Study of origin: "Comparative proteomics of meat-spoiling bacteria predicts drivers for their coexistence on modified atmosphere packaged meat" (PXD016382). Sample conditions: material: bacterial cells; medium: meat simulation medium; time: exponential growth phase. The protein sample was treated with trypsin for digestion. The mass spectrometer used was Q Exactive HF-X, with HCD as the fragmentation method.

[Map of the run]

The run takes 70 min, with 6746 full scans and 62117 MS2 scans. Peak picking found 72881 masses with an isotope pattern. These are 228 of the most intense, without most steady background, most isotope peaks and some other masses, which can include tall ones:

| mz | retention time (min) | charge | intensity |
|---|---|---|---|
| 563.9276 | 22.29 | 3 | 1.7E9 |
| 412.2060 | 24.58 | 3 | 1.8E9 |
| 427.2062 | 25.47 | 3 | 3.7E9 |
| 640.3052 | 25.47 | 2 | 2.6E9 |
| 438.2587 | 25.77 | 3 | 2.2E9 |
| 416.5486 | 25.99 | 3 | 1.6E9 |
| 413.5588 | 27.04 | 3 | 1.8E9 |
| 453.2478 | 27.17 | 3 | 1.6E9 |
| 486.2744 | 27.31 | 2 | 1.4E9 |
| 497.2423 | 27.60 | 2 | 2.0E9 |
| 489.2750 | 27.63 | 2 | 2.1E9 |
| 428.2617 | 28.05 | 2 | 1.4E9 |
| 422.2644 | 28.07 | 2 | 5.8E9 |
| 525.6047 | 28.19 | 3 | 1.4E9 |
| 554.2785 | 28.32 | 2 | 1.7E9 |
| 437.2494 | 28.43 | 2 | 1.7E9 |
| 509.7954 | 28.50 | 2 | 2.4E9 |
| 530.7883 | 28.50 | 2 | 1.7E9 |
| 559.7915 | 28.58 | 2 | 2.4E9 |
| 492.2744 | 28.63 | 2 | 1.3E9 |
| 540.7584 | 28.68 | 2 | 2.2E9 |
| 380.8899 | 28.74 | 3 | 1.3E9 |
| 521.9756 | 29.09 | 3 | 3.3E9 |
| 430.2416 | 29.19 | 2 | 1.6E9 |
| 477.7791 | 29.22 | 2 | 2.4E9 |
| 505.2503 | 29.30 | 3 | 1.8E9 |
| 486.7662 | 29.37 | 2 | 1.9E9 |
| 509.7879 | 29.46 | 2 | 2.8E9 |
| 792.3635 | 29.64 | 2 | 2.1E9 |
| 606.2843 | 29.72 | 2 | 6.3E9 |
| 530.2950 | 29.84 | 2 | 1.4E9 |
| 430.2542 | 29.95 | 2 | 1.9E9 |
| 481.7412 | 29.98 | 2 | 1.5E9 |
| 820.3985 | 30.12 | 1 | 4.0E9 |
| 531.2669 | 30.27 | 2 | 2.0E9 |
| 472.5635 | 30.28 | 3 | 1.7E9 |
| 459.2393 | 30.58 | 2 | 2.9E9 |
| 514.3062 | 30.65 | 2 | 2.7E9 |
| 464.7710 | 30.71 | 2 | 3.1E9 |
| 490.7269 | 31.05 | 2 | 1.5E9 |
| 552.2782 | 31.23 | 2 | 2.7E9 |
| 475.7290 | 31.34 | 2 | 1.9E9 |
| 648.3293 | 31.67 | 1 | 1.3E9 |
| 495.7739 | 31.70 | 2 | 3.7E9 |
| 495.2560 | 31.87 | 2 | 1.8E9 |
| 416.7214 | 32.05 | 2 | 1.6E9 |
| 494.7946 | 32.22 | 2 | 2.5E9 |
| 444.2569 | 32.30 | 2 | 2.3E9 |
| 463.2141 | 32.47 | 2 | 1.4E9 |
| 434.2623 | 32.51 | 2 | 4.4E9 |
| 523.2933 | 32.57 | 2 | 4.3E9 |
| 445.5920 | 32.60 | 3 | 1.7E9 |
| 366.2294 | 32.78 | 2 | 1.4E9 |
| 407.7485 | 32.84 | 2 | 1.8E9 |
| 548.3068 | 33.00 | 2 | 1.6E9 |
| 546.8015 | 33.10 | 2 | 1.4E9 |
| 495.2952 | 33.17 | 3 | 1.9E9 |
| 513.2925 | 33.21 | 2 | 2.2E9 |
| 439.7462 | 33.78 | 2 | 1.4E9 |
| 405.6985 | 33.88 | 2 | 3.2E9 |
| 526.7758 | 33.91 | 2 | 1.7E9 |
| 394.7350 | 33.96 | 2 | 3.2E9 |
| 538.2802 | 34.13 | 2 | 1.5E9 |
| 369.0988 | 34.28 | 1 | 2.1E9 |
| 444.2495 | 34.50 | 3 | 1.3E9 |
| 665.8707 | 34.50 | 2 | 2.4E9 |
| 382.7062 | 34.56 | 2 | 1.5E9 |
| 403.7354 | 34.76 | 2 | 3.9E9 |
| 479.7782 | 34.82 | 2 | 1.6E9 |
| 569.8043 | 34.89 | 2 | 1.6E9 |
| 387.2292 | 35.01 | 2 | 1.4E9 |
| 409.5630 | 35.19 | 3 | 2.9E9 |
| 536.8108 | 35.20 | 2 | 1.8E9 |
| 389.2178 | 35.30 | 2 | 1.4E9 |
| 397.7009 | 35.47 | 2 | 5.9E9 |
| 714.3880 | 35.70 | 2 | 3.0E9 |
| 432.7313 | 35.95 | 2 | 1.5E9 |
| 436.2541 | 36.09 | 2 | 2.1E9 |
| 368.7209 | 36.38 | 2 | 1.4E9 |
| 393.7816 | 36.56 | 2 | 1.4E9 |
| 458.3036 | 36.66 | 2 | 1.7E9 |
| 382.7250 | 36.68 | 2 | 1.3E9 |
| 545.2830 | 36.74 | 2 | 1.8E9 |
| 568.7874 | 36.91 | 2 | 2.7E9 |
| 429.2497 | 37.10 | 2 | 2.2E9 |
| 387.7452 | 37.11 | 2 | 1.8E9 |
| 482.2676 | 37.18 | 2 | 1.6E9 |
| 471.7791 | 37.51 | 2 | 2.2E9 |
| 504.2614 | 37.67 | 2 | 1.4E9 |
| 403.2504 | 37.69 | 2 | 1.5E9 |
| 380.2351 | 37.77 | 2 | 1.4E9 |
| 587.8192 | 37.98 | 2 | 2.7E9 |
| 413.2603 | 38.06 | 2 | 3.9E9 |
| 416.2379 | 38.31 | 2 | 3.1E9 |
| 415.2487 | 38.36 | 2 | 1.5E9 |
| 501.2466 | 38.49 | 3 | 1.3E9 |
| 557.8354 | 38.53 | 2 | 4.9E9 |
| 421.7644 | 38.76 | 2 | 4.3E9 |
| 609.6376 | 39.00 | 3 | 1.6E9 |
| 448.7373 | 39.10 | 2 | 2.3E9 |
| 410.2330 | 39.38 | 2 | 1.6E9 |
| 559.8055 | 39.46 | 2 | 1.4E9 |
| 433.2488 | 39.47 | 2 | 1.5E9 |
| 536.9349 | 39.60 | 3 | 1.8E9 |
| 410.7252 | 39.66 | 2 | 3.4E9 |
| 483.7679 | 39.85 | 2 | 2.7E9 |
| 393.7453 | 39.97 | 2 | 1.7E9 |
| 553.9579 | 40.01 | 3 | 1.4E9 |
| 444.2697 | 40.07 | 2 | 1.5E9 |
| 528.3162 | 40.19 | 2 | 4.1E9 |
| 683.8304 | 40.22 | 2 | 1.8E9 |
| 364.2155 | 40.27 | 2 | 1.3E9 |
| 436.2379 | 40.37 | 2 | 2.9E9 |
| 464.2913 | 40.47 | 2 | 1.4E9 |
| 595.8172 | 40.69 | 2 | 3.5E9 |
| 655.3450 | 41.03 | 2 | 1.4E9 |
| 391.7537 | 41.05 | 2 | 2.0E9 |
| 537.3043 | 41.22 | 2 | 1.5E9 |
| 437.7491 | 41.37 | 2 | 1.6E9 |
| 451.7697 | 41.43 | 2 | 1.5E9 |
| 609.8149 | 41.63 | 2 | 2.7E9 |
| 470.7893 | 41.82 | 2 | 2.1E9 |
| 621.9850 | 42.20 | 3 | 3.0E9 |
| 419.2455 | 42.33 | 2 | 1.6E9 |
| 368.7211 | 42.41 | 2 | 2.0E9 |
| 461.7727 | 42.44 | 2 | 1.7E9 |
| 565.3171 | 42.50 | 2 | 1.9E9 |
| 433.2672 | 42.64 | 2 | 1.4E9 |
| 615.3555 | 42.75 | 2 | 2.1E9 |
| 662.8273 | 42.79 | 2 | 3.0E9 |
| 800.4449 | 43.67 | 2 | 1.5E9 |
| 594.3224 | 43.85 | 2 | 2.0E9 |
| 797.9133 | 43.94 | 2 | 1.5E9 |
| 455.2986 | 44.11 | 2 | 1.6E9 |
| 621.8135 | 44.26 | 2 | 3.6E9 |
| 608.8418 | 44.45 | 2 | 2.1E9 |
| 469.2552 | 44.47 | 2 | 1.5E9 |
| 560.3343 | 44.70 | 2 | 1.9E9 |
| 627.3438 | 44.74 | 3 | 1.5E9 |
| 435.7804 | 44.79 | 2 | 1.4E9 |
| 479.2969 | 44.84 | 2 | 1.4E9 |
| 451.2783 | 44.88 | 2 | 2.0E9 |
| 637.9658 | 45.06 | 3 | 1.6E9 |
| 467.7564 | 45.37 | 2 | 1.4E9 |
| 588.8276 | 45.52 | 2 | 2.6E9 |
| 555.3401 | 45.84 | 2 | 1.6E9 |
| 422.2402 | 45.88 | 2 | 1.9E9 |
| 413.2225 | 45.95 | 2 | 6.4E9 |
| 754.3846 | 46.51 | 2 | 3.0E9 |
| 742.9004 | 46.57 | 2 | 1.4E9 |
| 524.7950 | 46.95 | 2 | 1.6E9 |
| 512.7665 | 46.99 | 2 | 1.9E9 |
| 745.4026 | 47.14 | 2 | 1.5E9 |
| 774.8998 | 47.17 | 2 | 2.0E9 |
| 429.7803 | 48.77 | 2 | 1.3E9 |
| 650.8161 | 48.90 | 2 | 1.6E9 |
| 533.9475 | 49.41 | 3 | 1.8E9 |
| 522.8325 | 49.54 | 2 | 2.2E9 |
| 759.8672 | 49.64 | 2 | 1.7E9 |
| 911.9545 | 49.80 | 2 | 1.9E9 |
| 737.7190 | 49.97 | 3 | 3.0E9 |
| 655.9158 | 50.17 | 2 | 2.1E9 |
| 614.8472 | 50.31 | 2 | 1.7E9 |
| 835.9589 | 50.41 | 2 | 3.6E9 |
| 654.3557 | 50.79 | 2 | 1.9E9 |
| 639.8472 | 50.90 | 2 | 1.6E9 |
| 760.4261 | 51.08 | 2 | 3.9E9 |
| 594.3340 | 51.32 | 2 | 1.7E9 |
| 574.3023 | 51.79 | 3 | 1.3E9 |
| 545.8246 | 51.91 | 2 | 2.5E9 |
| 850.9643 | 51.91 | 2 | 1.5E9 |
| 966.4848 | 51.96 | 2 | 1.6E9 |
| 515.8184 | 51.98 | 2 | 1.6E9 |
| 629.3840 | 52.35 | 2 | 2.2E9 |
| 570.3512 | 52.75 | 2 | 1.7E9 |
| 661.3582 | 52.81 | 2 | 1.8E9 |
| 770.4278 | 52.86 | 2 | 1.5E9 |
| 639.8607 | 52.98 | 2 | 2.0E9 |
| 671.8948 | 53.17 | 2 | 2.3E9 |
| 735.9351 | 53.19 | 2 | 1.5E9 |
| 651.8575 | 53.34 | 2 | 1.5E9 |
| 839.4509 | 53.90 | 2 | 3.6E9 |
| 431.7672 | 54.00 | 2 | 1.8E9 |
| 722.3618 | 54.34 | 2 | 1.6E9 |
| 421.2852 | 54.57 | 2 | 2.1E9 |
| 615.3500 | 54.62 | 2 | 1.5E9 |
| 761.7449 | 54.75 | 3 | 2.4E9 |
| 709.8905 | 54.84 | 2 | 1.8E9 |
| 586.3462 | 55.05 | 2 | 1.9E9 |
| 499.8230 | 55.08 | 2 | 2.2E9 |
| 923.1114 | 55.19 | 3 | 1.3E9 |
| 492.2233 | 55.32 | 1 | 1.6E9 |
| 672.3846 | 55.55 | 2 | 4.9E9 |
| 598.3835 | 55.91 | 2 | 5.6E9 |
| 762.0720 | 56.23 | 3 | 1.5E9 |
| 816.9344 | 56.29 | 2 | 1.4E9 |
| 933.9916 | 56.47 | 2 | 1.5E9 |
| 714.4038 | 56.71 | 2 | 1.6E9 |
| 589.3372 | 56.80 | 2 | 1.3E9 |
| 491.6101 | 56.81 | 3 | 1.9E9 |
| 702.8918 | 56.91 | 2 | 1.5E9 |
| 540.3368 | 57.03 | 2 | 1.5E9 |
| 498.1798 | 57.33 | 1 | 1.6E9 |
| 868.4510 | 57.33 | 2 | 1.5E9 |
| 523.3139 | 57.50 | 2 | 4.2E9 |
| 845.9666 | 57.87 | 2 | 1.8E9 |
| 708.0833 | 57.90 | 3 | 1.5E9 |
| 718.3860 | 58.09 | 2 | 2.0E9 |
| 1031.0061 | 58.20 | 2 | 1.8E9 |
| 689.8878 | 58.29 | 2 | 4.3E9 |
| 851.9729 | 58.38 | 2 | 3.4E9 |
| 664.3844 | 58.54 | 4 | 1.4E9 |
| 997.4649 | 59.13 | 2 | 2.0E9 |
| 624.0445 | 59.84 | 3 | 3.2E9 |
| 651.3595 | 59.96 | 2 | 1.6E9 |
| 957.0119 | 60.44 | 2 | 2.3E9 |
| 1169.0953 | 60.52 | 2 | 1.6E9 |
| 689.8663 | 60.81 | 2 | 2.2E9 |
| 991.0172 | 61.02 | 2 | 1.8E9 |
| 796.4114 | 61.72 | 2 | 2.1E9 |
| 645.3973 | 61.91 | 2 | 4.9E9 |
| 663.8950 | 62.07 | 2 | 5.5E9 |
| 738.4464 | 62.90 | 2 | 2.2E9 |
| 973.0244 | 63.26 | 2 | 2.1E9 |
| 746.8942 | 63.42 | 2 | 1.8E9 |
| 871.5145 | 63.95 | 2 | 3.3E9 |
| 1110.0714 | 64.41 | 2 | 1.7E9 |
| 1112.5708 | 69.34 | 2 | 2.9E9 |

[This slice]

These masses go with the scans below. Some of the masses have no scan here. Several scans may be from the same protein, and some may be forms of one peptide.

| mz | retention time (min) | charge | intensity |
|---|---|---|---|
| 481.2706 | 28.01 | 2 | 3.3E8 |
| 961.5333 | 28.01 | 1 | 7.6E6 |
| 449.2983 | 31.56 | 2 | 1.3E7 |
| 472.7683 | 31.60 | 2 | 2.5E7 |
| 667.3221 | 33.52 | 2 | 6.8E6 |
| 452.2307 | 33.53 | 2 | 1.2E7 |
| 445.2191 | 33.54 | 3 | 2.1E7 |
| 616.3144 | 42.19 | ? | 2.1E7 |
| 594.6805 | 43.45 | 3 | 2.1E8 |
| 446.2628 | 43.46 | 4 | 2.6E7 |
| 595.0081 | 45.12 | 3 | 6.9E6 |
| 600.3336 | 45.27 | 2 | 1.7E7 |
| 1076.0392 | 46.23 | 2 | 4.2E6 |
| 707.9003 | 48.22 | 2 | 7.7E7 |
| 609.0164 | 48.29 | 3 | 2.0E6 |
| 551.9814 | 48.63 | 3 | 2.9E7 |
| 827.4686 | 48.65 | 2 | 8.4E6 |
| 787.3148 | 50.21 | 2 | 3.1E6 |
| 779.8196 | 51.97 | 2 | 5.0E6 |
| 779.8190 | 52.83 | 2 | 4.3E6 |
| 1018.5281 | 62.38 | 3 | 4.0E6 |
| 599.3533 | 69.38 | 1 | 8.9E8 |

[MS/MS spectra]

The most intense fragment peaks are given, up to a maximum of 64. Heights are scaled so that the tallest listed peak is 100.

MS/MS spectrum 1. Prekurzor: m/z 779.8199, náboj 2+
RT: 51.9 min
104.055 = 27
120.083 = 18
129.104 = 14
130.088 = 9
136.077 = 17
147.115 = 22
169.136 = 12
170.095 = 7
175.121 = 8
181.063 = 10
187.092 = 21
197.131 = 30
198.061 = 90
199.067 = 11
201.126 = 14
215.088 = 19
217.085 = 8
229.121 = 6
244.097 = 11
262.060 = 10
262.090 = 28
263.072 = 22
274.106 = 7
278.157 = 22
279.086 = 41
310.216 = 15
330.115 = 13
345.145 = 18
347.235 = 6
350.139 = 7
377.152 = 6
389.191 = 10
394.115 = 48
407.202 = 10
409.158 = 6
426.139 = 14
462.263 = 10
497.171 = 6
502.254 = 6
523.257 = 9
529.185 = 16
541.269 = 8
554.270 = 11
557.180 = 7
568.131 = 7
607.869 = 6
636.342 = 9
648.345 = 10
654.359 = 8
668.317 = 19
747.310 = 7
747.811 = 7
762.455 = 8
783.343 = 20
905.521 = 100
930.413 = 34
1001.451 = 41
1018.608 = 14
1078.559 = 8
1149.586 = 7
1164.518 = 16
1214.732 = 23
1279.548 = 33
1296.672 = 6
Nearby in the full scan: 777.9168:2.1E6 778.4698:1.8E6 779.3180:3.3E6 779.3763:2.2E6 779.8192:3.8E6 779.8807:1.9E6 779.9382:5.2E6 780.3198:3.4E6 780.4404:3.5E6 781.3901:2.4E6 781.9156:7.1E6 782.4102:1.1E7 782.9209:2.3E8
Peaks accounted for: y1 = 147.12 | y2 = 278.16 | y3 = 407.20 | y4 = 554.27 | y5 = 668.32 | y6 = 783.34 | y7 = 930.41 | y8 = 1001.45 | y9 = 1164.52 | y10 = 1279.55 | b2 = 279.09 | b3 = 394.12 | b4 = 557.18 | y1-H2O = 129.10 | y1-NH3 = 130.09 | y3-H2O = 389.19 | b2-CH4SO = 215.09 | b3-CH4SO = 330.12 | a4 = 529.19 | internal DYA = 350.14 | internal FDN = 377.15 | internal M[Oxidation]DY = 426.14 | imm M = 104.06 | imm F = 120.08 | imm Y = 136.08
Proposed peptide: MM[Oxidation]DYAFDNFEMK as its M+1 isotope
P(correct): 0.70
Close rivals: M[Oxidation]MDYAFDNFEMK as its M+1 isotope - 0.30
Same sequence; the site is what is uncertain.

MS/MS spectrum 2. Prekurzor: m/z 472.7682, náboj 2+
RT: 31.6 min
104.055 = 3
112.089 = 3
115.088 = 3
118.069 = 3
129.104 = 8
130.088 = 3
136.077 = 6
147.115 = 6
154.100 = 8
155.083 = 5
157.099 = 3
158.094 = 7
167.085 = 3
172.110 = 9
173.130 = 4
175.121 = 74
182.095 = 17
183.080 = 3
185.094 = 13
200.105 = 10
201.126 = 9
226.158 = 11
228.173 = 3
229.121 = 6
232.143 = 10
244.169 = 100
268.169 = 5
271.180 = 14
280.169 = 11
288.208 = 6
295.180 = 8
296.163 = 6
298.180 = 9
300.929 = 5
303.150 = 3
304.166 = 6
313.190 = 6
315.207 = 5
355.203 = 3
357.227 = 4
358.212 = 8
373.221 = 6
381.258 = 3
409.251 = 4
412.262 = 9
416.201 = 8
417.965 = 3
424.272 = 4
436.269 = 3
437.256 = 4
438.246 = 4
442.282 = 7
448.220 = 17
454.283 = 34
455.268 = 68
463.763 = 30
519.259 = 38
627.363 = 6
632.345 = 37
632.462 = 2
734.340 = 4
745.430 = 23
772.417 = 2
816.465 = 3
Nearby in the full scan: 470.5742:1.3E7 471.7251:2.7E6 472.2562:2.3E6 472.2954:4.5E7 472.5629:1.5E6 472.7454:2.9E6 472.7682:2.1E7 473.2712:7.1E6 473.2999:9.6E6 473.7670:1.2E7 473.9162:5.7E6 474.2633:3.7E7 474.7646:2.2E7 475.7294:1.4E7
Peaks accounted for: y1 = 175.12 | y2 = 232.14 | y4 = 448.22 | y5 = 519.26 | y6 = 632.35 | y7 = 745.43 | y7^2 = 373.22 | y8 = 816.47 | b2 = 200.11 | b3 = 313.19 | y1-NH3 = 158.09 | b2-H2O = 182.10 | b2-NH3 = 183.08 | b3-H2O = 295.18 | b3-NH3 = 296.16 | b4-NH3 = 409.25 | a2 = 172.11 | precursor-H2O^2 = 463.76 | imm R-NH3 = 112.09
Proposed peptide: QAILASEGR
P(correct): 0.99
Close rivals: none found

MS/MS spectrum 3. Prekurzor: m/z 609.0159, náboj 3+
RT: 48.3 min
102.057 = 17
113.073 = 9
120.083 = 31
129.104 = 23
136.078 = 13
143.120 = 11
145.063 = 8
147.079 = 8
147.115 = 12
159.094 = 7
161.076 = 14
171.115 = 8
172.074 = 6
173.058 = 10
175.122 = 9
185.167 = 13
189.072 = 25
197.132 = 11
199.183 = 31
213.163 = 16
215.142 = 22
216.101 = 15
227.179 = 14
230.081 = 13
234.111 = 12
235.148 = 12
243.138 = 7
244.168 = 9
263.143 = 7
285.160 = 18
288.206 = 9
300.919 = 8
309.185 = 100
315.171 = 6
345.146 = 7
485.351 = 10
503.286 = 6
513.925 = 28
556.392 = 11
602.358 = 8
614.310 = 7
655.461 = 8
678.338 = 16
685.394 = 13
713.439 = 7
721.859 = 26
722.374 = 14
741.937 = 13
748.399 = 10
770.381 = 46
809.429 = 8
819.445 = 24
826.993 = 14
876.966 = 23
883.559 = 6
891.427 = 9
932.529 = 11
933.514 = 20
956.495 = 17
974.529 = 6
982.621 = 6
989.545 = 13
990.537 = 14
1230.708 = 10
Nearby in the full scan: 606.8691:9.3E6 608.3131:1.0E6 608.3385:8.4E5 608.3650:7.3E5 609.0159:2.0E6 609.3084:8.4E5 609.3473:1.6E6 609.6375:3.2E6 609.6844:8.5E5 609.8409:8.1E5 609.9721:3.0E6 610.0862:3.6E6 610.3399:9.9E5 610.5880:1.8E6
Peaks accounted for: y1 = 147.12 | y4 = 485.35 | y5 = 556.39 | y6 = 655.46 | y12^2 = 685.39 | y13^2 = 741.94 | y15^2 = 826.99 | b1 = 173.06 | b2 = 230.08 | y1-H2O = 129.10 | a1 = 145.06 | a3 = 315.17 | imm E = 102.06
Proposed peptide: [Carbamyl]-EGLLNDDKELVAPIKK
P(correct): 0.40
Close rivals: none found

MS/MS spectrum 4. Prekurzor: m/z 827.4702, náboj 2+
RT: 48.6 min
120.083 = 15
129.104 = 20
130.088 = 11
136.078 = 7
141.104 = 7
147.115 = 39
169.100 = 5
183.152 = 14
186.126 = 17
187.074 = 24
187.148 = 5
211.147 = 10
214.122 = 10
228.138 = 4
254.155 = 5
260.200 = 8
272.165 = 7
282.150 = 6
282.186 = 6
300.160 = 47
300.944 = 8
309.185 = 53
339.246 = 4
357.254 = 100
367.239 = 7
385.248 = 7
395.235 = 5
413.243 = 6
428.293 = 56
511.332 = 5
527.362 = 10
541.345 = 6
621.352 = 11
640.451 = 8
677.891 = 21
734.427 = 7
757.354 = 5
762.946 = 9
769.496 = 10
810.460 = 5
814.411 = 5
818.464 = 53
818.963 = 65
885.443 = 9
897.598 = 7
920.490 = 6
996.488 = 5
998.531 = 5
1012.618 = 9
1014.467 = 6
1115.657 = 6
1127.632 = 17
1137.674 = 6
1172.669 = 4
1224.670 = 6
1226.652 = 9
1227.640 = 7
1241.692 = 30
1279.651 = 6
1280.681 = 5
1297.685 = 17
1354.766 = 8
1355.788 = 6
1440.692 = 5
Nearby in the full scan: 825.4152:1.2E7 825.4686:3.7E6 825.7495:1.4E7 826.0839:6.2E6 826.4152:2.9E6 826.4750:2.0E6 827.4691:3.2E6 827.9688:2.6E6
Peaks accounted for: y1 = 147.12 | y2 = 260.20 | y3 = 357.25 | y4 = 428.29 | y5 = 527.36 | y6 = 640.45 | y7 = 769.50 | y7^2 = 385.25 | y8 = 897.60 | y9 = 1012.62 | y11 = 1241.69 | y11^2 = 621.35 | y12 = 1354.77 | y12^2 = 677.89 | y13^2 = 734.43 | y14^2 = 762.95 | b2 = 187.07 | b3 = 300.16 | b4 = 413.24 | b8 = 885.44 | b11 = 1226.65 | b12 = 1297.69 | y1-H2O = 129.10 | y1-NH3 = 130.09 | y3-H2O = 339.25 | y11-NH3 = 1224.67 | b3-H2O = 282.15 | b4-H2O = 395.24 | a3 = 272.17 | precursor-H2O^2 = 818.46 | internal AP-CO = 141.10 | internal AP = 169.10 | internal PI-CO = 183.15 | internal PI = 211.15 | internal LN = 228.14 | internal API = 282.19 | precursor-H2O^2 M+1 = 818.96
Proposed peptide: EGLLNDDKELVAPIK
P(correct): 0.99
Close rivals: none found

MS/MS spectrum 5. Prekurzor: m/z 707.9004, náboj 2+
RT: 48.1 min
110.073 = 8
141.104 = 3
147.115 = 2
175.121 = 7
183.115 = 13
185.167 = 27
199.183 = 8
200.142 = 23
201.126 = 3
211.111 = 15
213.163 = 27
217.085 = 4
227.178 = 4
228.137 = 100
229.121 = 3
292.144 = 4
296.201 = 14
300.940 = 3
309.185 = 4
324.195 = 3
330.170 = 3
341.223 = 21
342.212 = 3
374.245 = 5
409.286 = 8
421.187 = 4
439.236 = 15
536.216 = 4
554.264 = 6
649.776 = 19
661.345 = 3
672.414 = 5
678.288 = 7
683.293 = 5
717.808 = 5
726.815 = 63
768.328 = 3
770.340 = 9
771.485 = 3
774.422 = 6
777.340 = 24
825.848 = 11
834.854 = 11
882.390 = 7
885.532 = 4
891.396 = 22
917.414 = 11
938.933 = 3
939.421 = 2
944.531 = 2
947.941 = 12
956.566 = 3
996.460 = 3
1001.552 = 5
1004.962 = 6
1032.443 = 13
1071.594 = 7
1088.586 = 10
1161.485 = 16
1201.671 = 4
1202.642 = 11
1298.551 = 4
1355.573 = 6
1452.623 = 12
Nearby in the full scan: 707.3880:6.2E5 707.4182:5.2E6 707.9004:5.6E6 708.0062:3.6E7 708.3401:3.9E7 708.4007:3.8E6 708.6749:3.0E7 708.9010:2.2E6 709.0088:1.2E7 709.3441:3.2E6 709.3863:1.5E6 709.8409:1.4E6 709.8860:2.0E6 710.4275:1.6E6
Peaks accounted for: y1 = 147.12 | y3 = 374.25 | y6 = 672.41 | y7 = 771.49 | y8 = 885.53 | y9 = 956.57 | y10 = 1071.59 | y11 = 1202.64 | b2 = 213.16 | a2 = 185.17
Proposed peptide: LVMDANVNAIVQK
P(correct): 0.90
Close rivals: none found
Another precursor seems to contribute: INILDTPGHEDFSEDTYR, charge 3, m/z 708.01; its peaks: y1 = 175.12 | b2 = 228.14 | b3 = 341.22 | y3 = 439.24 | y4 = 554.26 | y6 = 770.34 | y7 = 917.41 | y8 = 1032.44 | y9 = 1161.49 | y10 = 1298.55 | y11 = 1355.57 | y12 = 1452.62

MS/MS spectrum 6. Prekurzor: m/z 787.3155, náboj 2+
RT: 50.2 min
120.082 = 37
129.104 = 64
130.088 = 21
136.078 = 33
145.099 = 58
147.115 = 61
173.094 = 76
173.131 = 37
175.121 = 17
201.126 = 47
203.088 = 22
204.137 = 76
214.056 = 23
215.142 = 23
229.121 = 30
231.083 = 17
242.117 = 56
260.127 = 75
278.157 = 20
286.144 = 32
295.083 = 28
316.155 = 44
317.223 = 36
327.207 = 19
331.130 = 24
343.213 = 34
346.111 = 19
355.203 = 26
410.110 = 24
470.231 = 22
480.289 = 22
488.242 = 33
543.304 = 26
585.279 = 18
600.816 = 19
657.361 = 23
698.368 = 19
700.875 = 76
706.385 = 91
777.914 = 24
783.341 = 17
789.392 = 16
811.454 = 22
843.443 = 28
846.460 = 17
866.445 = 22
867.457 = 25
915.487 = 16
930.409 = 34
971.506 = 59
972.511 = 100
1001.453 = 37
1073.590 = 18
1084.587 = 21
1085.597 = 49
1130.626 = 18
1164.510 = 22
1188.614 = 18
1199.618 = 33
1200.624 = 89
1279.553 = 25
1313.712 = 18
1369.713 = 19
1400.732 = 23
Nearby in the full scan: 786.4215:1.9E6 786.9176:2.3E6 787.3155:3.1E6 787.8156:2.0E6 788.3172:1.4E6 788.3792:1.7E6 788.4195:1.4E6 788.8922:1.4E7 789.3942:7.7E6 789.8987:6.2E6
Peaks accounted for: y1 = 147.12 | y2 = 278.16 | y6 = 783.34 | y7 = 930.41 | y8 = 1001.45 | y9 = 1164.51 | y10 = 1279.55 | b2 = 295.08 | b3 = 410.11 | y1-H2O = 129.10 | y1-NH3 = 130.09 | b2-CH4SO = 231.08 | b3-CH4SO = 346.11 | imm F = 120.08 | imm Y = 136.08
Proposed peptide: M[Oxidation]M[Oxidation]DYAFDNFEMK
P(correct): 0.99
Close rivals: none found

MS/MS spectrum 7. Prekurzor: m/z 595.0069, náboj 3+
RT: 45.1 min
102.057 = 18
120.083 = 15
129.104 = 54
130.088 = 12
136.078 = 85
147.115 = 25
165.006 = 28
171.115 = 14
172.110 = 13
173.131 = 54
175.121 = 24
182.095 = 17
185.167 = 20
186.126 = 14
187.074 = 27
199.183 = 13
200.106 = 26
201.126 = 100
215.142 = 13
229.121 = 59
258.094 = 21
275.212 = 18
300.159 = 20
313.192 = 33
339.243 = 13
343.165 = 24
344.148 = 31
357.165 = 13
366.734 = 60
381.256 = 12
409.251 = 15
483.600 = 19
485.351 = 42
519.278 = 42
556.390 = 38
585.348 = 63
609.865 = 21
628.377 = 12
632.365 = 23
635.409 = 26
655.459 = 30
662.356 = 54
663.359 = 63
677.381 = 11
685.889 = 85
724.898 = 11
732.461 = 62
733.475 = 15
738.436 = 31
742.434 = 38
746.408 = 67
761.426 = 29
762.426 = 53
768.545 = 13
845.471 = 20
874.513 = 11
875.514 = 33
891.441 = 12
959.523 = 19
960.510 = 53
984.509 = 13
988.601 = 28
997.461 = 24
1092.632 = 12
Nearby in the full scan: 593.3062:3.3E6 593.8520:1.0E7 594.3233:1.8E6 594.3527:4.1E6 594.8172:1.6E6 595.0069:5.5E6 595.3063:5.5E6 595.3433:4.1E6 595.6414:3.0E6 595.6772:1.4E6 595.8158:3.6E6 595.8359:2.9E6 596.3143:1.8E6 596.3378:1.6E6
Compared with scan 4, this peptide measures about 129.07 Da heavier. The peaks in common include that scan's b2, b3 and y1. Moved by the same mass, divided by the ion's charge: that scan's y11^2 to 685.89 (y12^2 here), y12^2 to 742.43 (y13^2 here).
Peaks accounted for: y1 = 147.12 | y2 = 275.21 | y4 = 485.35 | y5 = 556.39 | y6 = 655.46 | y7 = 768.55 | y11^2 = 628.38 | y12^2 = 685.89 | y13^2 = 742.43 | b2 = 187.07 | b3 = 300.16 | y1-H2O = 129.10 | y1-NH3 = 130.09 | y12-NH3^2 = 677.38 | b9-H2O = 997.46 | a1 = 102.06 | internal PIK = 339.24 | internal LN[Deamidated]D = 344.15 | internal LVAP = 381.26
Proposed peptide: EGLLN[Deamidated]DDKELVAPIKK
P(correct): 0.98
Close rivals: none found

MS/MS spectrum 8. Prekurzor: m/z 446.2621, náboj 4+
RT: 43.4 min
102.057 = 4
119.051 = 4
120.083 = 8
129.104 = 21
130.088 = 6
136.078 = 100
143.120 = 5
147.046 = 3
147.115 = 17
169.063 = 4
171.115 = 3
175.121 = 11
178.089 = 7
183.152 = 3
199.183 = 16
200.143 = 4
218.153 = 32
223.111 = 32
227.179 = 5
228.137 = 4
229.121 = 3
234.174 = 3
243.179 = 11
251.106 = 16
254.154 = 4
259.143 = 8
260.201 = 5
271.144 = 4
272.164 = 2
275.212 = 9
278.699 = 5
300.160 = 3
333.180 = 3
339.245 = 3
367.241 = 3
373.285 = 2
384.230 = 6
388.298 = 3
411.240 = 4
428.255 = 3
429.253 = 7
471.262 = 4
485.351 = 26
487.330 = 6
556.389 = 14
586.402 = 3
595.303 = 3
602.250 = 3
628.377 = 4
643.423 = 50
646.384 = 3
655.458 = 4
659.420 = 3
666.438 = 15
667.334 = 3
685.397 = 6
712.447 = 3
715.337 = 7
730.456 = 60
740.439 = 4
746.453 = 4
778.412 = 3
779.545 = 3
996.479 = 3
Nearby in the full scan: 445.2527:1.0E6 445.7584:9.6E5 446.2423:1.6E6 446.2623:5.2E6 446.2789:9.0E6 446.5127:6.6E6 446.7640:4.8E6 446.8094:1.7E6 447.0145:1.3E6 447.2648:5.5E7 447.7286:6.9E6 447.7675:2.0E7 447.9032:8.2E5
Relative to scan 7, the neutral mass is about 0.98 Da lighter. Shared peaks include that scan's b3, y1, y2, y4, y5, y6 and y11^2. Moved by the same mass, divided by the ion's charge: that scan's y12^2 to 685.40.
Peaks accounted for: y1 = 147.12 | y2 = 275.21 | y3 = 388.30 | y4 = 485.35 | y4^2 = 243.18 | y5 = 556.39 | y5^2 = 278.70 | y6 = 655.46 | y11^2 = 628.38 | y12^2 = 685.40 | b3 = 300.16 | y1-H2O = 129.10 | y1-NH3 = 130.09 | b2-H2O = 169.06 | b9-H2O = 996.48 | a1 = 102.06 | a3 = 272.16
Proposed peptide: EGLLNDDKELVAPIKK
P(correct): 0.99
Close rivals: none found

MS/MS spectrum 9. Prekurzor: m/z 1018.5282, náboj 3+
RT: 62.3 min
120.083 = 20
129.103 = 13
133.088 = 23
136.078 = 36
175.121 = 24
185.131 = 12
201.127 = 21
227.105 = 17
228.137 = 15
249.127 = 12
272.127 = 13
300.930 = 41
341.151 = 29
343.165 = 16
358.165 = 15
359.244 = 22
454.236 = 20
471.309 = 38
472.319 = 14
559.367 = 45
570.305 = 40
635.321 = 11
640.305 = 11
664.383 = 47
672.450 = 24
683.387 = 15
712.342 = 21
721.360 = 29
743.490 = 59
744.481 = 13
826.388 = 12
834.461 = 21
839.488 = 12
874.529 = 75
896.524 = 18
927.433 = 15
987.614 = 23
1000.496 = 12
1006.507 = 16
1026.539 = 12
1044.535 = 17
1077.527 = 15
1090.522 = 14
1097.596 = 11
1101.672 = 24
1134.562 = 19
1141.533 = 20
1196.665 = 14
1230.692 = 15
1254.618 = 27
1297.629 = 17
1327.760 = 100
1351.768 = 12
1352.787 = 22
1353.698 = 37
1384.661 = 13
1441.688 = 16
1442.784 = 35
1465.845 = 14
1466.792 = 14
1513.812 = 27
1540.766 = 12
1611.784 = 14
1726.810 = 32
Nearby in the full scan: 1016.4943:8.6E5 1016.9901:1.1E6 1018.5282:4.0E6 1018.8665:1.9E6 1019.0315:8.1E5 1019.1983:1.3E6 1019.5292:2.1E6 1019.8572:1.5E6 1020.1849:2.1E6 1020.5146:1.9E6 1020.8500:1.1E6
Peaks accounted for: y1 = 175.12 | y3 = 359.24 | y4 = 472.32 | y5 = 559.37 | y6 = 672.45 | y7 = 743.49 | y8 = 874.53 | y9 = 987.61 | y10 = 1101.67 | y11 = 1230.69 | y12 = 1327.76 | y12^2 = 664.38 | y13 = 1442.78 | y14 = 1513.81 | b3 = 228.14 | b4 = 343.17 | b7 = 721.36 | b8 = 834.46 | b10 = 1006.51 | b11 = 1077.53 | b12 = 1134.56 | b13 = 1297.63 | b14 = 1384.66 | b15 = 1441.69 | b16 = 1540.77 | b17 = 1611.78 | b18 = 1726.81 | b22^2 = 1090.52 | b13-H2O^2 = 640.31 | b15-H2O^2 = 712.34 | internal LS = 201.13 | internal PE = 227.11 | internal GVD = 272.13 | internal PEN = 341.15 | internal PENL = 454.24 | imm Y = 136.08
Proposed peptide: AGVDIQHIGDAGYSGVADPENLMALSIAIR
P(correct): 0.99
Close rivals: none found
Another precursor seems to contribute: IAAGADAIVLDVTTGDGAFMK, charge 2, m/z 1018.53; its peaks: b2 = 185.13 | y8 = 826.39 | y9 = 927.43 | y11 = 1141.53 | y12 = 1254.62

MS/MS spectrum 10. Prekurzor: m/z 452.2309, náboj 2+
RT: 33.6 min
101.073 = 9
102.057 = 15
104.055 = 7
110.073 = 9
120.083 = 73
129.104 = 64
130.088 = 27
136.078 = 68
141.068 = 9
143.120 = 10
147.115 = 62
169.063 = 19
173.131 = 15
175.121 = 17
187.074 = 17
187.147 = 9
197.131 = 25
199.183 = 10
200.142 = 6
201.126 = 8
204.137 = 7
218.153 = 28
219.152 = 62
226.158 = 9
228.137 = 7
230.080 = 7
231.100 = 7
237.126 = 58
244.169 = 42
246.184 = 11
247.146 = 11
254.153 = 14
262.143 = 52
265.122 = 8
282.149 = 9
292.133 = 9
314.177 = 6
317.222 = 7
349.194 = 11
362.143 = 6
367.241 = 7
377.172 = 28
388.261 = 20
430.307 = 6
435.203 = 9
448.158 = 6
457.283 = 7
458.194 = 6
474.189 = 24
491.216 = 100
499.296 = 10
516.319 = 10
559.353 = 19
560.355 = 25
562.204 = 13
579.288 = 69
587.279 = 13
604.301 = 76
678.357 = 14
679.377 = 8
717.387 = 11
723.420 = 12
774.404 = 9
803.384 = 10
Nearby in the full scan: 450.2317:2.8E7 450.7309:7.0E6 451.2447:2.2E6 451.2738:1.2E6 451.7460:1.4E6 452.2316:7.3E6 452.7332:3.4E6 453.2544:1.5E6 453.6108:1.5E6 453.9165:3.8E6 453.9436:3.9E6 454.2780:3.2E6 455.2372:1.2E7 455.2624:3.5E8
Compared with scan 4, this peptide measures about 750.48 Da lighter. The peaks in common include that scan's b2 and y1. Moved by the same mass: that scan's y9 to 262.14 (y2 here), y11 to 491.22 (y4 here), y12 to 604.30 (y5 here).
Peaks accounted for: y1 = 147.12 | y2 = 262.14 | y3 = 377.17 | y4 = 491.22 | y5 = 604.30 | y6 = 717.39 | y7 = 774.40 | b2 = 187.07 | y1-H2O = 129.10 | y1-NH3 = 130.09 | y4-NH3 = 474.19 | y5-NH3 = 587.28 | b2-H2O = 169.06 | b3-H2O = 282.15 | a1 = 102.06 | internal LNDD = 458.19
Proposed peptide: EGLLNDDK
P(correct): 0.99
Close rivals: none found

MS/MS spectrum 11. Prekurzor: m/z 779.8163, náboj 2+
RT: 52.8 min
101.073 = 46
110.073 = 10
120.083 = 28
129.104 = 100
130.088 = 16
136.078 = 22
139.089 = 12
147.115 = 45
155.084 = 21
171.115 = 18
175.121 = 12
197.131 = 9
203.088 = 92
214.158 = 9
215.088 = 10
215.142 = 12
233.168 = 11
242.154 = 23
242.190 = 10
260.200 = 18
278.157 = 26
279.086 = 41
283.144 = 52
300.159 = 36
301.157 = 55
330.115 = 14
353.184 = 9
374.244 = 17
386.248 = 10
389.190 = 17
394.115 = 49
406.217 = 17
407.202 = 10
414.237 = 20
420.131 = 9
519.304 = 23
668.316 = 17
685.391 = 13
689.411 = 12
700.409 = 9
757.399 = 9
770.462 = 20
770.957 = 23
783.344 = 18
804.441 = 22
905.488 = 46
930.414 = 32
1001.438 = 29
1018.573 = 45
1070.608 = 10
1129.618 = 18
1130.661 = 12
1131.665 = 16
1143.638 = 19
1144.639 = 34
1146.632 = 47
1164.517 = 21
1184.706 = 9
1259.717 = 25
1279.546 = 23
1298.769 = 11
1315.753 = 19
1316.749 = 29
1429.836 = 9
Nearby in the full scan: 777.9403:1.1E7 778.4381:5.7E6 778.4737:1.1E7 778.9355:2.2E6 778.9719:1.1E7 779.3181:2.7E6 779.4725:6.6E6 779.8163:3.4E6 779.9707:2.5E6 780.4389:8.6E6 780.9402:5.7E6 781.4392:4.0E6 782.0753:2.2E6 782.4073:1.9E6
Peaks accounted for: y1 = 147.12 | y2 = 278.16 | y3 = 407.20 | y5 = 668.32 | y6 = 783.34 | y7 = 930.41 | y9 = 1164.52 | y10 = 1279.55 | b2 = 279.09 | b3 = 394.12 | y1-H2O = 129.10 | y1-NH3 = 130.09 | y3-H2O = 389.19 | b2-CH4SO = 215.09 | b3-CH4SO = 330.12 | imm F = 120.08 | imm Y = 136.08
Proposed peptide: M[Oxidation]MDYAFDNFEMK as its M+1 isotope
P(correct): 0.55
Close rivals: MM[Oxidation]DYAFDNFEMK as its M+1 isotope - 0.40
Same sequence; the site is what is uncertain.

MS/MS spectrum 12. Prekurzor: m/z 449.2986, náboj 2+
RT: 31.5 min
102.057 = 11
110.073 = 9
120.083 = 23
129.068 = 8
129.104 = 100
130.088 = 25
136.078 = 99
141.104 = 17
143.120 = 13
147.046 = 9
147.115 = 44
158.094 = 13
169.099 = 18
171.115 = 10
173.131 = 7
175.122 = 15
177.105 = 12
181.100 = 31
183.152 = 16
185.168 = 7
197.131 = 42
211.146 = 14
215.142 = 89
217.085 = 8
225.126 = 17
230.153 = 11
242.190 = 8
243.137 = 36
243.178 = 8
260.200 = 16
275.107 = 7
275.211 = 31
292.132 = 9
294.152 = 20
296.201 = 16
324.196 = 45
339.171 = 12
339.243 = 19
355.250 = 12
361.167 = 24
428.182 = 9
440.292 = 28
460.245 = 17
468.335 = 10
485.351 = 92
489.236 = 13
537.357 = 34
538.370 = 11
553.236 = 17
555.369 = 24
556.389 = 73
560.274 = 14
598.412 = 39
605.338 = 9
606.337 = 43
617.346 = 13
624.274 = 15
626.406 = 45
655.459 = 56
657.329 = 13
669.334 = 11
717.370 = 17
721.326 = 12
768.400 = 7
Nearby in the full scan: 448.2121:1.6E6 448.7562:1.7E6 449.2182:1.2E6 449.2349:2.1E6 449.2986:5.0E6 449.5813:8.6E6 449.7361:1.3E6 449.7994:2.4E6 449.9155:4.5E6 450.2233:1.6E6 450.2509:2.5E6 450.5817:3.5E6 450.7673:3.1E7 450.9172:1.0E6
Against scan 8, this peptide measures about 884.44 Da lighter. Recurring here: scan 8's y1, y2, y4, y4^2, y5 and y6.
Peaks accounted for: y1 = 147.12 | y2 = 275.21 | y4 = 485.35 | y4^2 = 243.18 | y5 = 556.39 | y6 = 655.46 | b2 = 243.14 | y1-H2O = 129.10 | y1-NH3 = 130.09 | b2-H2O = 225.13 | b3-H2O = 324.20 | a1 = 102.06 | a2 = 215.14 | precursor-H2O^2 = 440.29 | internal PIK = 339.24
Proposed peptide: ELVAPIKK
P(correct): 0.99
Close rivals: none found

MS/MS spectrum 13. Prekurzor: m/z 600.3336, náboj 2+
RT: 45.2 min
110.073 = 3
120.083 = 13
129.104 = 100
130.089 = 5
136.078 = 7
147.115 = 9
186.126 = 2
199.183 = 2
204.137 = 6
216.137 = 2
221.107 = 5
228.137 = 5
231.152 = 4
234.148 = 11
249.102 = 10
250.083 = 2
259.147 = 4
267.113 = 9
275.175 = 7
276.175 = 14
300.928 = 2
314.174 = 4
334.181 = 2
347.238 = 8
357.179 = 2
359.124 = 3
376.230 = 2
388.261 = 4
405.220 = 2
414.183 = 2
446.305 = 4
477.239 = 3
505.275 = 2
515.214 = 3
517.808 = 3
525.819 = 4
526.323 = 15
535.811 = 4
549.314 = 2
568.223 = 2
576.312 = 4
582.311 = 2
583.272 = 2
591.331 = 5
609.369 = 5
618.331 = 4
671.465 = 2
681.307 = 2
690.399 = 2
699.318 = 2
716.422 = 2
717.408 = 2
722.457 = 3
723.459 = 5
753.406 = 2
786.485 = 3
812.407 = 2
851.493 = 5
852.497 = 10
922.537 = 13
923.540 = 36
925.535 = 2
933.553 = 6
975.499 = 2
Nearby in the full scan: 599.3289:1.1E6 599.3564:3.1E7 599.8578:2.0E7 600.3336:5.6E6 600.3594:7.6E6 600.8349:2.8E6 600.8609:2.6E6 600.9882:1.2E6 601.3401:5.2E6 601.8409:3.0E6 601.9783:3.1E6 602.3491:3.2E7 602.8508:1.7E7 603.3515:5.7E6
Peaks accounted for: y1 = 147.12 | y2 = 204.14 | y3 = 275.18 | y4 = 388.26 | y8 = 786.49 | y9 = 933.55 | y10^2 = 535.81 | b2 = 267.11 | b3 = 414.18 | b6 = 699.32 | b7 = 812.41 | y1-H2O = 129.10 | y1-NH3 = 130.09 | y2-H2O = 186.13 | b2-H2O = 249.10 | b5-H2O = 568.22 | b6-H2O = 681.31 | precursor-H2O^2 = 591.33 | imm H = 110.07 | imm F = 120.08
Proposed peptide: EHFDGLIIAGK
P(correct): 0.99
Close rivals: none found
Another precursor seems to contribute: FKAEIYVLSK, charge 2, m/z 599.36; its peaks: y2 = 234.15 | b2 = 276.18 | y4 = 446.31 | y5 = 609.37 | y6 = 722.46 | y8 = 922.54

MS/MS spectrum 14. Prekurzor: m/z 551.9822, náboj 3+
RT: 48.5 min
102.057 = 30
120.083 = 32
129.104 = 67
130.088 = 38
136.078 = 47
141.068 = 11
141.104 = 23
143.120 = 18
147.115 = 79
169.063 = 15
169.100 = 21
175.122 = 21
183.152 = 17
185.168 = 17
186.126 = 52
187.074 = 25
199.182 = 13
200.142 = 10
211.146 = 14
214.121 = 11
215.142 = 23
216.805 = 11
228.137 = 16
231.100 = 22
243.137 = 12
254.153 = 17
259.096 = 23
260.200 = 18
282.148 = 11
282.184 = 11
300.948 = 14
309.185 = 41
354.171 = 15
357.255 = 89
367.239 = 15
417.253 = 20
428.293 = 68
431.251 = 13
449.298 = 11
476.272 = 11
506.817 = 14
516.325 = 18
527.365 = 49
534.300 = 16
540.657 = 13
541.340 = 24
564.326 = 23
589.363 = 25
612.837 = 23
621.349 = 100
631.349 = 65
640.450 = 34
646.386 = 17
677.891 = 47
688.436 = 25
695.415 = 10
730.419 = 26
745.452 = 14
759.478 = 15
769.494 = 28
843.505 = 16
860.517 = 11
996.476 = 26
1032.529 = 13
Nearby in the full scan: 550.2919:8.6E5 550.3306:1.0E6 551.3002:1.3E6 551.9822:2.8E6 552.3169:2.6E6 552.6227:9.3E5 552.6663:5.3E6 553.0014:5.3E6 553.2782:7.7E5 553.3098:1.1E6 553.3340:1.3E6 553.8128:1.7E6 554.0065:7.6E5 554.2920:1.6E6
Same neutral mass as scan 4, at another charge and at about the same time. The peaks in common include that scan's y2, y3, y4, y5, y6, y7, y11^2 and y12^2.
Peaks accounted for: y1 = 147.12 | y2 = 260.20 | y3 = 357.26 | y4 = 428.29 | y5 = 527.37 | y6 = 640.45 | y7 = 769.49 | y8^2 = 449.30 | y9^2 = 506.82 | y10^2 = 564.33 | y11^2 = 621.35 | y12^2 = 677.89 | b2 = 187.07 | y1-H2O = 129.10 | y1-NH3 = 130.09 | y11-NH3^2 = 612.84 | b2-H2O = 169.06 | b3-H2O = 282.15 | b9-H2O = 996.48 | a1 = 102.06 | internal AP-CO = 141.10 | internal AP = 169.10 | internal PI-CO = 183.15 | internal LN-CO = 200.14 | internal PI = 211.15 | internal EL-CO = 215.14 | internal LN = 228.14 | internal EL = 243.14 | internal API = 282.18
Proposed peptide: EGLLNDDKELVAPIK
P(correct): 0.99
Close rivals: none found

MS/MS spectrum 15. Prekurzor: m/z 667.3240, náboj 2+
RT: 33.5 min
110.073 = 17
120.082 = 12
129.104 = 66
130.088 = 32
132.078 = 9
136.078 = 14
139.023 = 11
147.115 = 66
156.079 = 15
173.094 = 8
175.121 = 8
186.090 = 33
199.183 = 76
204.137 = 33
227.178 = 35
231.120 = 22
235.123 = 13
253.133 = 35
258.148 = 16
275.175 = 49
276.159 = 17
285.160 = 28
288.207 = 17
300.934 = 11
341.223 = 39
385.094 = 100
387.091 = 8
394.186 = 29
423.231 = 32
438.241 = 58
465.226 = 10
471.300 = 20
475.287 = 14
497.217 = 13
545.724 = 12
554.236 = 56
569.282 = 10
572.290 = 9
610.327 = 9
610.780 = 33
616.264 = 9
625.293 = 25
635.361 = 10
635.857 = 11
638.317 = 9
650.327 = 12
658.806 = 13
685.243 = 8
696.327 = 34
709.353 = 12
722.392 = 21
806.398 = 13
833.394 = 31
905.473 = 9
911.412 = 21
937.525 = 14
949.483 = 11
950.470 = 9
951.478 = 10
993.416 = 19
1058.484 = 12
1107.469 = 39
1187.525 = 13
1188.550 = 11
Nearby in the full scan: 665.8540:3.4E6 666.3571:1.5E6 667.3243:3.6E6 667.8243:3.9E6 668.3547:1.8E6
Peaks accounted for: y1 = 147.12 | y2 = 276.16 | y3 = 423.23 | y5 = 625.29 | y6 = 696.33 | y7 = 833.39 | y8 = 993.42 | y8^2 = 497.22 | y9 = 1107.47 | y9^2 = 554.24 | y10^2 = 610.78 | b2 = 227.18 | b3 = 341.22 | b5 = 638.32 | b6 = 709.35 | b8 = 911.41 | b9 = 1058.48 | b10 = 1187.53 | y1-H2O = 129.10 | y1-NH3 = 130.09 | y2-H2O = 258.15 | y9-NH3^2 = 545.72 | a2 = 199.18 | precursor-NH3^2 = 658.81 | imm H = 110.07 | imm F = 120.08
Proposed peptide: LLNC[Carbamidomethyl]HASDFEK
P(correct): 0.99
Close rivals: none found

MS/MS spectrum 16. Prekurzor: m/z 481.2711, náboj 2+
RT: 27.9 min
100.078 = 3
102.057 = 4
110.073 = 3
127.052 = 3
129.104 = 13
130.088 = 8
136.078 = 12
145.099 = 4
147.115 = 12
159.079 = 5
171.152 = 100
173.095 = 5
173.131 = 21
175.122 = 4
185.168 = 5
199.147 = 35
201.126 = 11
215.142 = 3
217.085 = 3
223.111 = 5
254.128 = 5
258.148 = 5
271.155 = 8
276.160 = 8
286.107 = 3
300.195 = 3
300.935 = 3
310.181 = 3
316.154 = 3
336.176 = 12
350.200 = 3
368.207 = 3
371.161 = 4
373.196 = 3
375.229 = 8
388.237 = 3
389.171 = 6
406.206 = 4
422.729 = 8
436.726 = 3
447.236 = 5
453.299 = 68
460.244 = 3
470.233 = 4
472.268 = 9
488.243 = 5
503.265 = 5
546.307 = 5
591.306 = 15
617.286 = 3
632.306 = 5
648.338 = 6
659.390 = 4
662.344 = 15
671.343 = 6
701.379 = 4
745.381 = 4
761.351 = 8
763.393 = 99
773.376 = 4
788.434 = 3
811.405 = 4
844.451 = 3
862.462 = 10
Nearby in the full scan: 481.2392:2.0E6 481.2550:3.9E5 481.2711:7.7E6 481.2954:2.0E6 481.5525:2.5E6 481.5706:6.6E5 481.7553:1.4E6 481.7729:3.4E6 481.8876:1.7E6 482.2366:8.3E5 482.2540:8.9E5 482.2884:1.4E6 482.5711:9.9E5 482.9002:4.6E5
Peaks accounted for: y1 = 147.12 | y2 = 276.16 | y3 = 375.23 | y5 = 591.31 | y6 = 662.34 | y7 = 763.39 | y8 = 862.46 | b2 = 199.15 | b3 = 300.20 | y1-H2O = 129.10 | y1-NH3 = 130.09 | y2-H2O = 258.15 | y7-H2O = 745.38 | y7-H2O^2 = 373.20 | y8-H2O = 844.45 | y8-H2O^2 = 422.73 | a2 = 171.15 | precursor-H2O^2 = 472.27 | internal TA-CO = 145.10 | internal AS = 159.08 | internal TA = 173.10 | internal VT-CO = 173.13 | internal VT = 201.13 | internal SE = 217.09 | internal SEV = 316.15 | internal TASE = 389.17 | imm E = 102.06
Proposed peptide: VVTASEVEK
P(correct): 0.99
Close rivals: none found

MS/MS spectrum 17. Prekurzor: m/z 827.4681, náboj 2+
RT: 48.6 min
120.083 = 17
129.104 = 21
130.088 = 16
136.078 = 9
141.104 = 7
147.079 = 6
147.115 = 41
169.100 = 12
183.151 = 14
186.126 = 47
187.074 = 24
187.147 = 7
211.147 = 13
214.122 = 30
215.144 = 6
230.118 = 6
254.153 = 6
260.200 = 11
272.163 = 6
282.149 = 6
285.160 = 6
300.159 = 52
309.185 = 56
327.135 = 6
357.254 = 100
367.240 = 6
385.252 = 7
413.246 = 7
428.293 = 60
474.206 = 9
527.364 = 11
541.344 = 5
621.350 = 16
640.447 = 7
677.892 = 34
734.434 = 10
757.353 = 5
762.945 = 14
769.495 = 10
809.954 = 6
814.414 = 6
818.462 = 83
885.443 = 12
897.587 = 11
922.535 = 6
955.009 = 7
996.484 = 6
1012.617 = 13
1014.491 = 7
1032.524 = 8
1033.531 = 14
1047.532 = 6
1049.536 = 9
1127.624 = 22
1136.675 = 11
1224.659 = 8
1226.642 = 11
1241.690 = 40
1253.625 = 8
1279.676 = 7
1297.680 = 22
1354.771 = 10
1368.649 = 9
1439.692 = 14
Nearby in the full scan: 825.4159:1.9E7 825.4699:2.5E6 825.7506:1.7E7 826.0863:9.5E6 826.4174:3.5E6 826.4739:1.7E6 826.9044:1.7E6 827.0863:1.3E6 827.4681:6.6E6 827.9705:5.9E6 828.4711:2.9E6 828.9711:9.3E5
Same neutral mass as scan 14, at another charge and at about the same time. Shared peaks include scan 14's y2, y3, y4, y5, y6, y7, y11^2 and y12^2.
Peaks accounted for: y1 = 147.12 | y2 = 260.20 | y3 = 357.25 | y4 = 428.29 | y5 = 527.36 | y6 = 640.45 | y7 = 769.50 | y7^2 = 385.25 | y8 = 897.59 | y9 = 1012.62 | y11 = 1241.69 | y11^2 = 621.35 | y12 = 1354.77 | y12^2 = 677.89 | y13^2 = 734.43 | y14^2 = 762.95 | b2 = 187.07 | b3 = 300.16 | b4 = 413.25 | b7 = 757.35 | b8 = 885.44 | b9 = 1014.49 | b11 = 1226.64 | b12 = 1297.68 | y1-H2O = 129.10 | y1-NH3 = 130.09 | y11-NH3 = 1224.66 | b3-H2O = 282.15 | b9-H2O = 996.48 | b12-H2O = 1279.68 | a3 = 272.16 | precursor-H2O^2 = 818.46 | internal AP-CO = 141.10 | internal AP = 169.10 | internal PI-CO = 183.15 | internal PI = 211.15
Proposed peptide: EGLLNDDKELVAPIK
P(correct): 0.99
Close rivals: none found

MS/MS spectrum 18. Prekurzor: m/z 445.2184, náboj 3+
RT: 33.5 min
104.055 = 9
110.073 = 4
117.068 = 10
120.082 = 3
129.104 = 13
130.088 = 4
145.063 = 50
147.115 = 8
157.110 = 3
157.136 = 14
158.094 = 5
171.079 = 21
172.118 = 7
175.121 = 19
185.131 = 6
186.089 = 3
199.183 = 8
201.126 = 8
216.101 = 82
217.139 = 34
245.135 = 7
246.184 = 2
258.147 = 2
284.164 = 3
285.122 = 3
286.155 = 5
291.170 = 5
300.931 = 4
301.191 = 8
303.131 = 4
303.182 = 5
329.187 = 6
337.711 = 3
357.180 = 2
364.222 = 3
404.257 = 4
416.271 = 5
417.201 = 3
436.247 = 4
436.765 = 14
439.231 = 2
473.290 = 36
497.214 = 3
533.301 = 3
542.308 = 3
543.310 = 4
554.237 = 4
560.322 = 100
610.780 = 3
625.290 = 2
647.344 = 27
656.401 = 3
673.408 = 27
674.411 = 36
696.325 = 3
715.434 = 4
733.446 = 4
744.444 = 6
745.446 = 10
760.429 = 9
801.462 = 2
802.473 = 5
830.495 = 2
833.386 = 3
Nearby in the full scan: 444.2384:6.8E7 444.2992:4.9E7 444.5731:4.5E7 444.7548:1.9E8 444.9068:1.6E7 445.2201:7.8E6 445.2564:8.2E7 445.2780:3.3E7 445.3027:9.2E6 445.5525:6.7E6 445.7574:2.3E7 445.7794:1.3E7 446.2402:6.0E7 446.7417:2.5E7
Same neutral mass as scan 15, in a different charge state and at about the same time. Recurring here: scan 15's y1, y5, y6, y7, y8^2, y9^2 and y10^2.
Peaks accounted for: y1 = 147.12 | y5 = 625.29 | y6 = 696.33 | y7 = 833.39 | y7^2 = 417.20 | y8^2 = 497.21 | y9^2 = 554.24 | y10^2 = 610.78 | y1-H2O = 129.10 | y1-NH3 = 130.09 | y2-H2O = 258.15 | a2 = 199.18 | imm H = 110.07 | imm F = 120.08
Proposed peptide: LLNC[Carbamidomethyl]HASDFEK
P(correct): 0.90
Close rivals: none found

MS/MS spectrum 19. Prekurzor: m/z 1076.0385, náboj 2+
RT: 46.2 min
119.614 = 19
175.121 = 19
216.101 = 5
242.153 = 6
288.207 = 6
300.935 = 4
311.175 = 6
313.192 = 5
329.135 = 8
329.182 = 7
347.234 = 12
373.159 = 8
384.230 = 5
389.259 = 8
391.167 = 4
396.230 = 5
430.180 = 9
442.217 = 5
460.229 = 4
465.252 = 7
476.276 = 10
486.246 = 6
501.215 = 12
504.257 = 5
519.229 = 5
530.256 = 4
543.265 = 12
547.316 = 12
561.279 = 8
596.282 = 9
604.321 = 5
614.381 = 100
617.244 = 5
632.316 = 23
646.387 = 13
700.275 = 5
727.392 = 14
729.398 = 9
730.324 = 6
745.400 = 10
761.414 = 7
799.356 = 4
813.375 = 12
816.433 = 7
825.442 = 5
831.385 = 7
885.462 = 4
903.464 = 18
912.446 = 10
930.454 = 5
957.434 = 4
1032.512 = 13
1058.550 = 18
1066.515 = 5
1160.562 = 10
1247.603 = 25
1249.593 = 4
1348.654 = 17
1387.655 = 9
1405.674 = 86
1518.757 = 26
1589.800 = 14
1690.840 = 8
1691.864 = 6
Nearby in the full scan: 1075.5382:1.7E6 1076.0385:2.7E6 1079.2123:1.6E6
Peaks accounted for: y1 = 175.12 | y2 = 288.21 | y3 = 389.26 | y6 = 729.40 | y7 = 816.43 | y9 = 1032.51 | y10 = 1160.56 | y12 = 1348.65 | y13 = 1405.67 | y14 = 1518.76 | y15 = 1589.80 | y16 = 1690.84 | b3 = 242.15 | b5 = 460.23 | b6 = 561.28 | b7 = 632.32 | b8 = 745.40 | b10 = 903.46 | b13 = 1247.60 | y13-H2O = 1387.66 | b4-H2O = 311.18 | b5-H2O = 442.22 | b6-H2O = 543.27 | b8-H2O = 727.39 | b10-H2O = 885.46 | a7 = 604.32 | internal SQ = 216.10 | internal SMTA = 391.17
Proposed peptide: GALSMTAIGTSQESSDPQTIR as its M+1 isotope
P(correct): 0.99
Close rivals: none found

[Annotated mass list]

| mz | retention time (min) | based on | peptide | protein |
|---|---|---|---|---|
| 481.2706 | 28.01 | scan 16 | VVTASEVEK | serine-type D-Ala-D-Ala carboxypeptidase (A0A2R8A463) |
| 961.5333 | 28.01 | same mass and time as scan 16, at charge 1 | VVTASEVEK | serine-type D-Ala-D-Ala carboxypeptidase (A0A2R8A463) |
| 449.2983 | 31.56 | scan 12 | ELVAPIKK | serine-type D-Ala-D-Ala carboxypeptidase (A0A2R8A463) |
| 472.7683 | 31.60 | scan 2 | QAILASEGR | PEP phosphonomutase (A0A5F0MV53) |
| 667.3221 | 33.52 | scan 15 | LLNC[Carbamidomethyl]HASDFEK | PEP phosphonomutase (A0A5F0MV53) |
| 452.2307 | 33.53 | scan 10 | EGLLNDDK | serine-type D-Ala-D-Ala carboxypeptidase (A0A2R8A463) |
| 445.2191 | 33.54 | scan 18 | LLNC[Carbamidomethyl]HASDFEK | PEP phosphonomutase (A0A5F0MV53) |
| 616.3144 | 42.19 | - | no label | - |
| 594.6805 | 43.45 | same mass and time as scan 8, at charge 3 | EGLLNDDKELVAPIKK | serine-type D-Ala-D-Ala carboxypeptidase (A0A2R8A463) |
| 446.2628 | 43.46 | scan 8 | EGLLNDDKELVAPIKK | serine-type D-Ala-D-Ala carboxypeptidase (A0A2R8A463) |
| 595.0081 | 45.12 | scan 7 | EGLLN[Deamidated]DDKELVAPIKK | serine-type D-Ala-D-Ala carboxypeptidase (A0A2R8A463) |
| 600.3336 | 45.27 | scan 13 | EHFDGLIIAGK | PEP phosphonomutase (A0A5F0MV53) |
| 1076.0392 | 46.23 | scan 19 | GALSMTAIGTSQESSDPQTIR as its M+1 isotope | PEP phosphonomutase (A0A5F0MV53) |
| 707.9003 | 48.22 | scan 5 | LVMDANVNAIVQK | serine-type D-Ala-D-Ala carboxypeptidase (A0A2R8A463) |
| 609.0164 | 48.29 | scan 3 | [Carbamyl]-EGLLNDDKELVAPIKK (only a guess) | serine-type D-Ala-D-Ala carboxypeptidase (A0A2R8A463), if the peptide is right |
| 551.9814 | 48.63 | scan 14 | EGLLNDDKELVAPIK | serine-type D-Ala-D-Ala carboxypeptidase (A0A2R8A463) |
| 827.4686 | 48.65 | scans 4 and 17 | EGLLNDDKELVAPIK | serine-type D-Ala-D-Ala carboxypeptidase (A0A2R8A463) |
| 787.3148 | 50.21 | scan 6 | M[Oxidation]M[Oxidation]DYAFDNFEMK | serine-type D-Ala-D-Ala carboxypeptidase (A0A2R8A463) |
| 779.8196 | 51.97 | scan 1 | MM[Oxidation]DYAFDNFEMK as its M+1 isotope (site uncertain) | serine-type D-Ala-D-Ala carboxypeptidase (A0A2R8A463) |
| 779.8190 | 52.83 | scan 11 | M[Oxidation]MDYAFDNFEMK as its M+1 isotope (site uncertain) | serine-type D-Ala-D-Ala carboxypeptidase (A0A2R8A463) |
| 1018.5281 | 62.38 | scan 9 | AGVDIQHIGDAGYSGVADPENLMALSIAIR | PEP phosphonomutase (A0A5F0MV53) |
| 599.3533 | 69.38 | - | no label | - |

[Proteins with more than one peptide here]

- Scans 1, 4, 5, 6, 7, 8, 10, 11, 12, 14, 16 and 17: 7 peptides of serine-type D-Ala-D-Ala carboxypeptidase (CKN69_02330, A0A2R8A463). These scans cover residues 305-316, 343-355, 370-385 and 414-422 of its 441 residues. Scan 3 may belong here too.
- Scans 2, 9, 13, 15, 18 and 19: 5 peptides of PEP phosphonomutase (CKN69_07195, A0A5F0MV53). These scans cover residues 4-14, 22-30, 161-171, 225-245 and 254-283 of its 298 residues.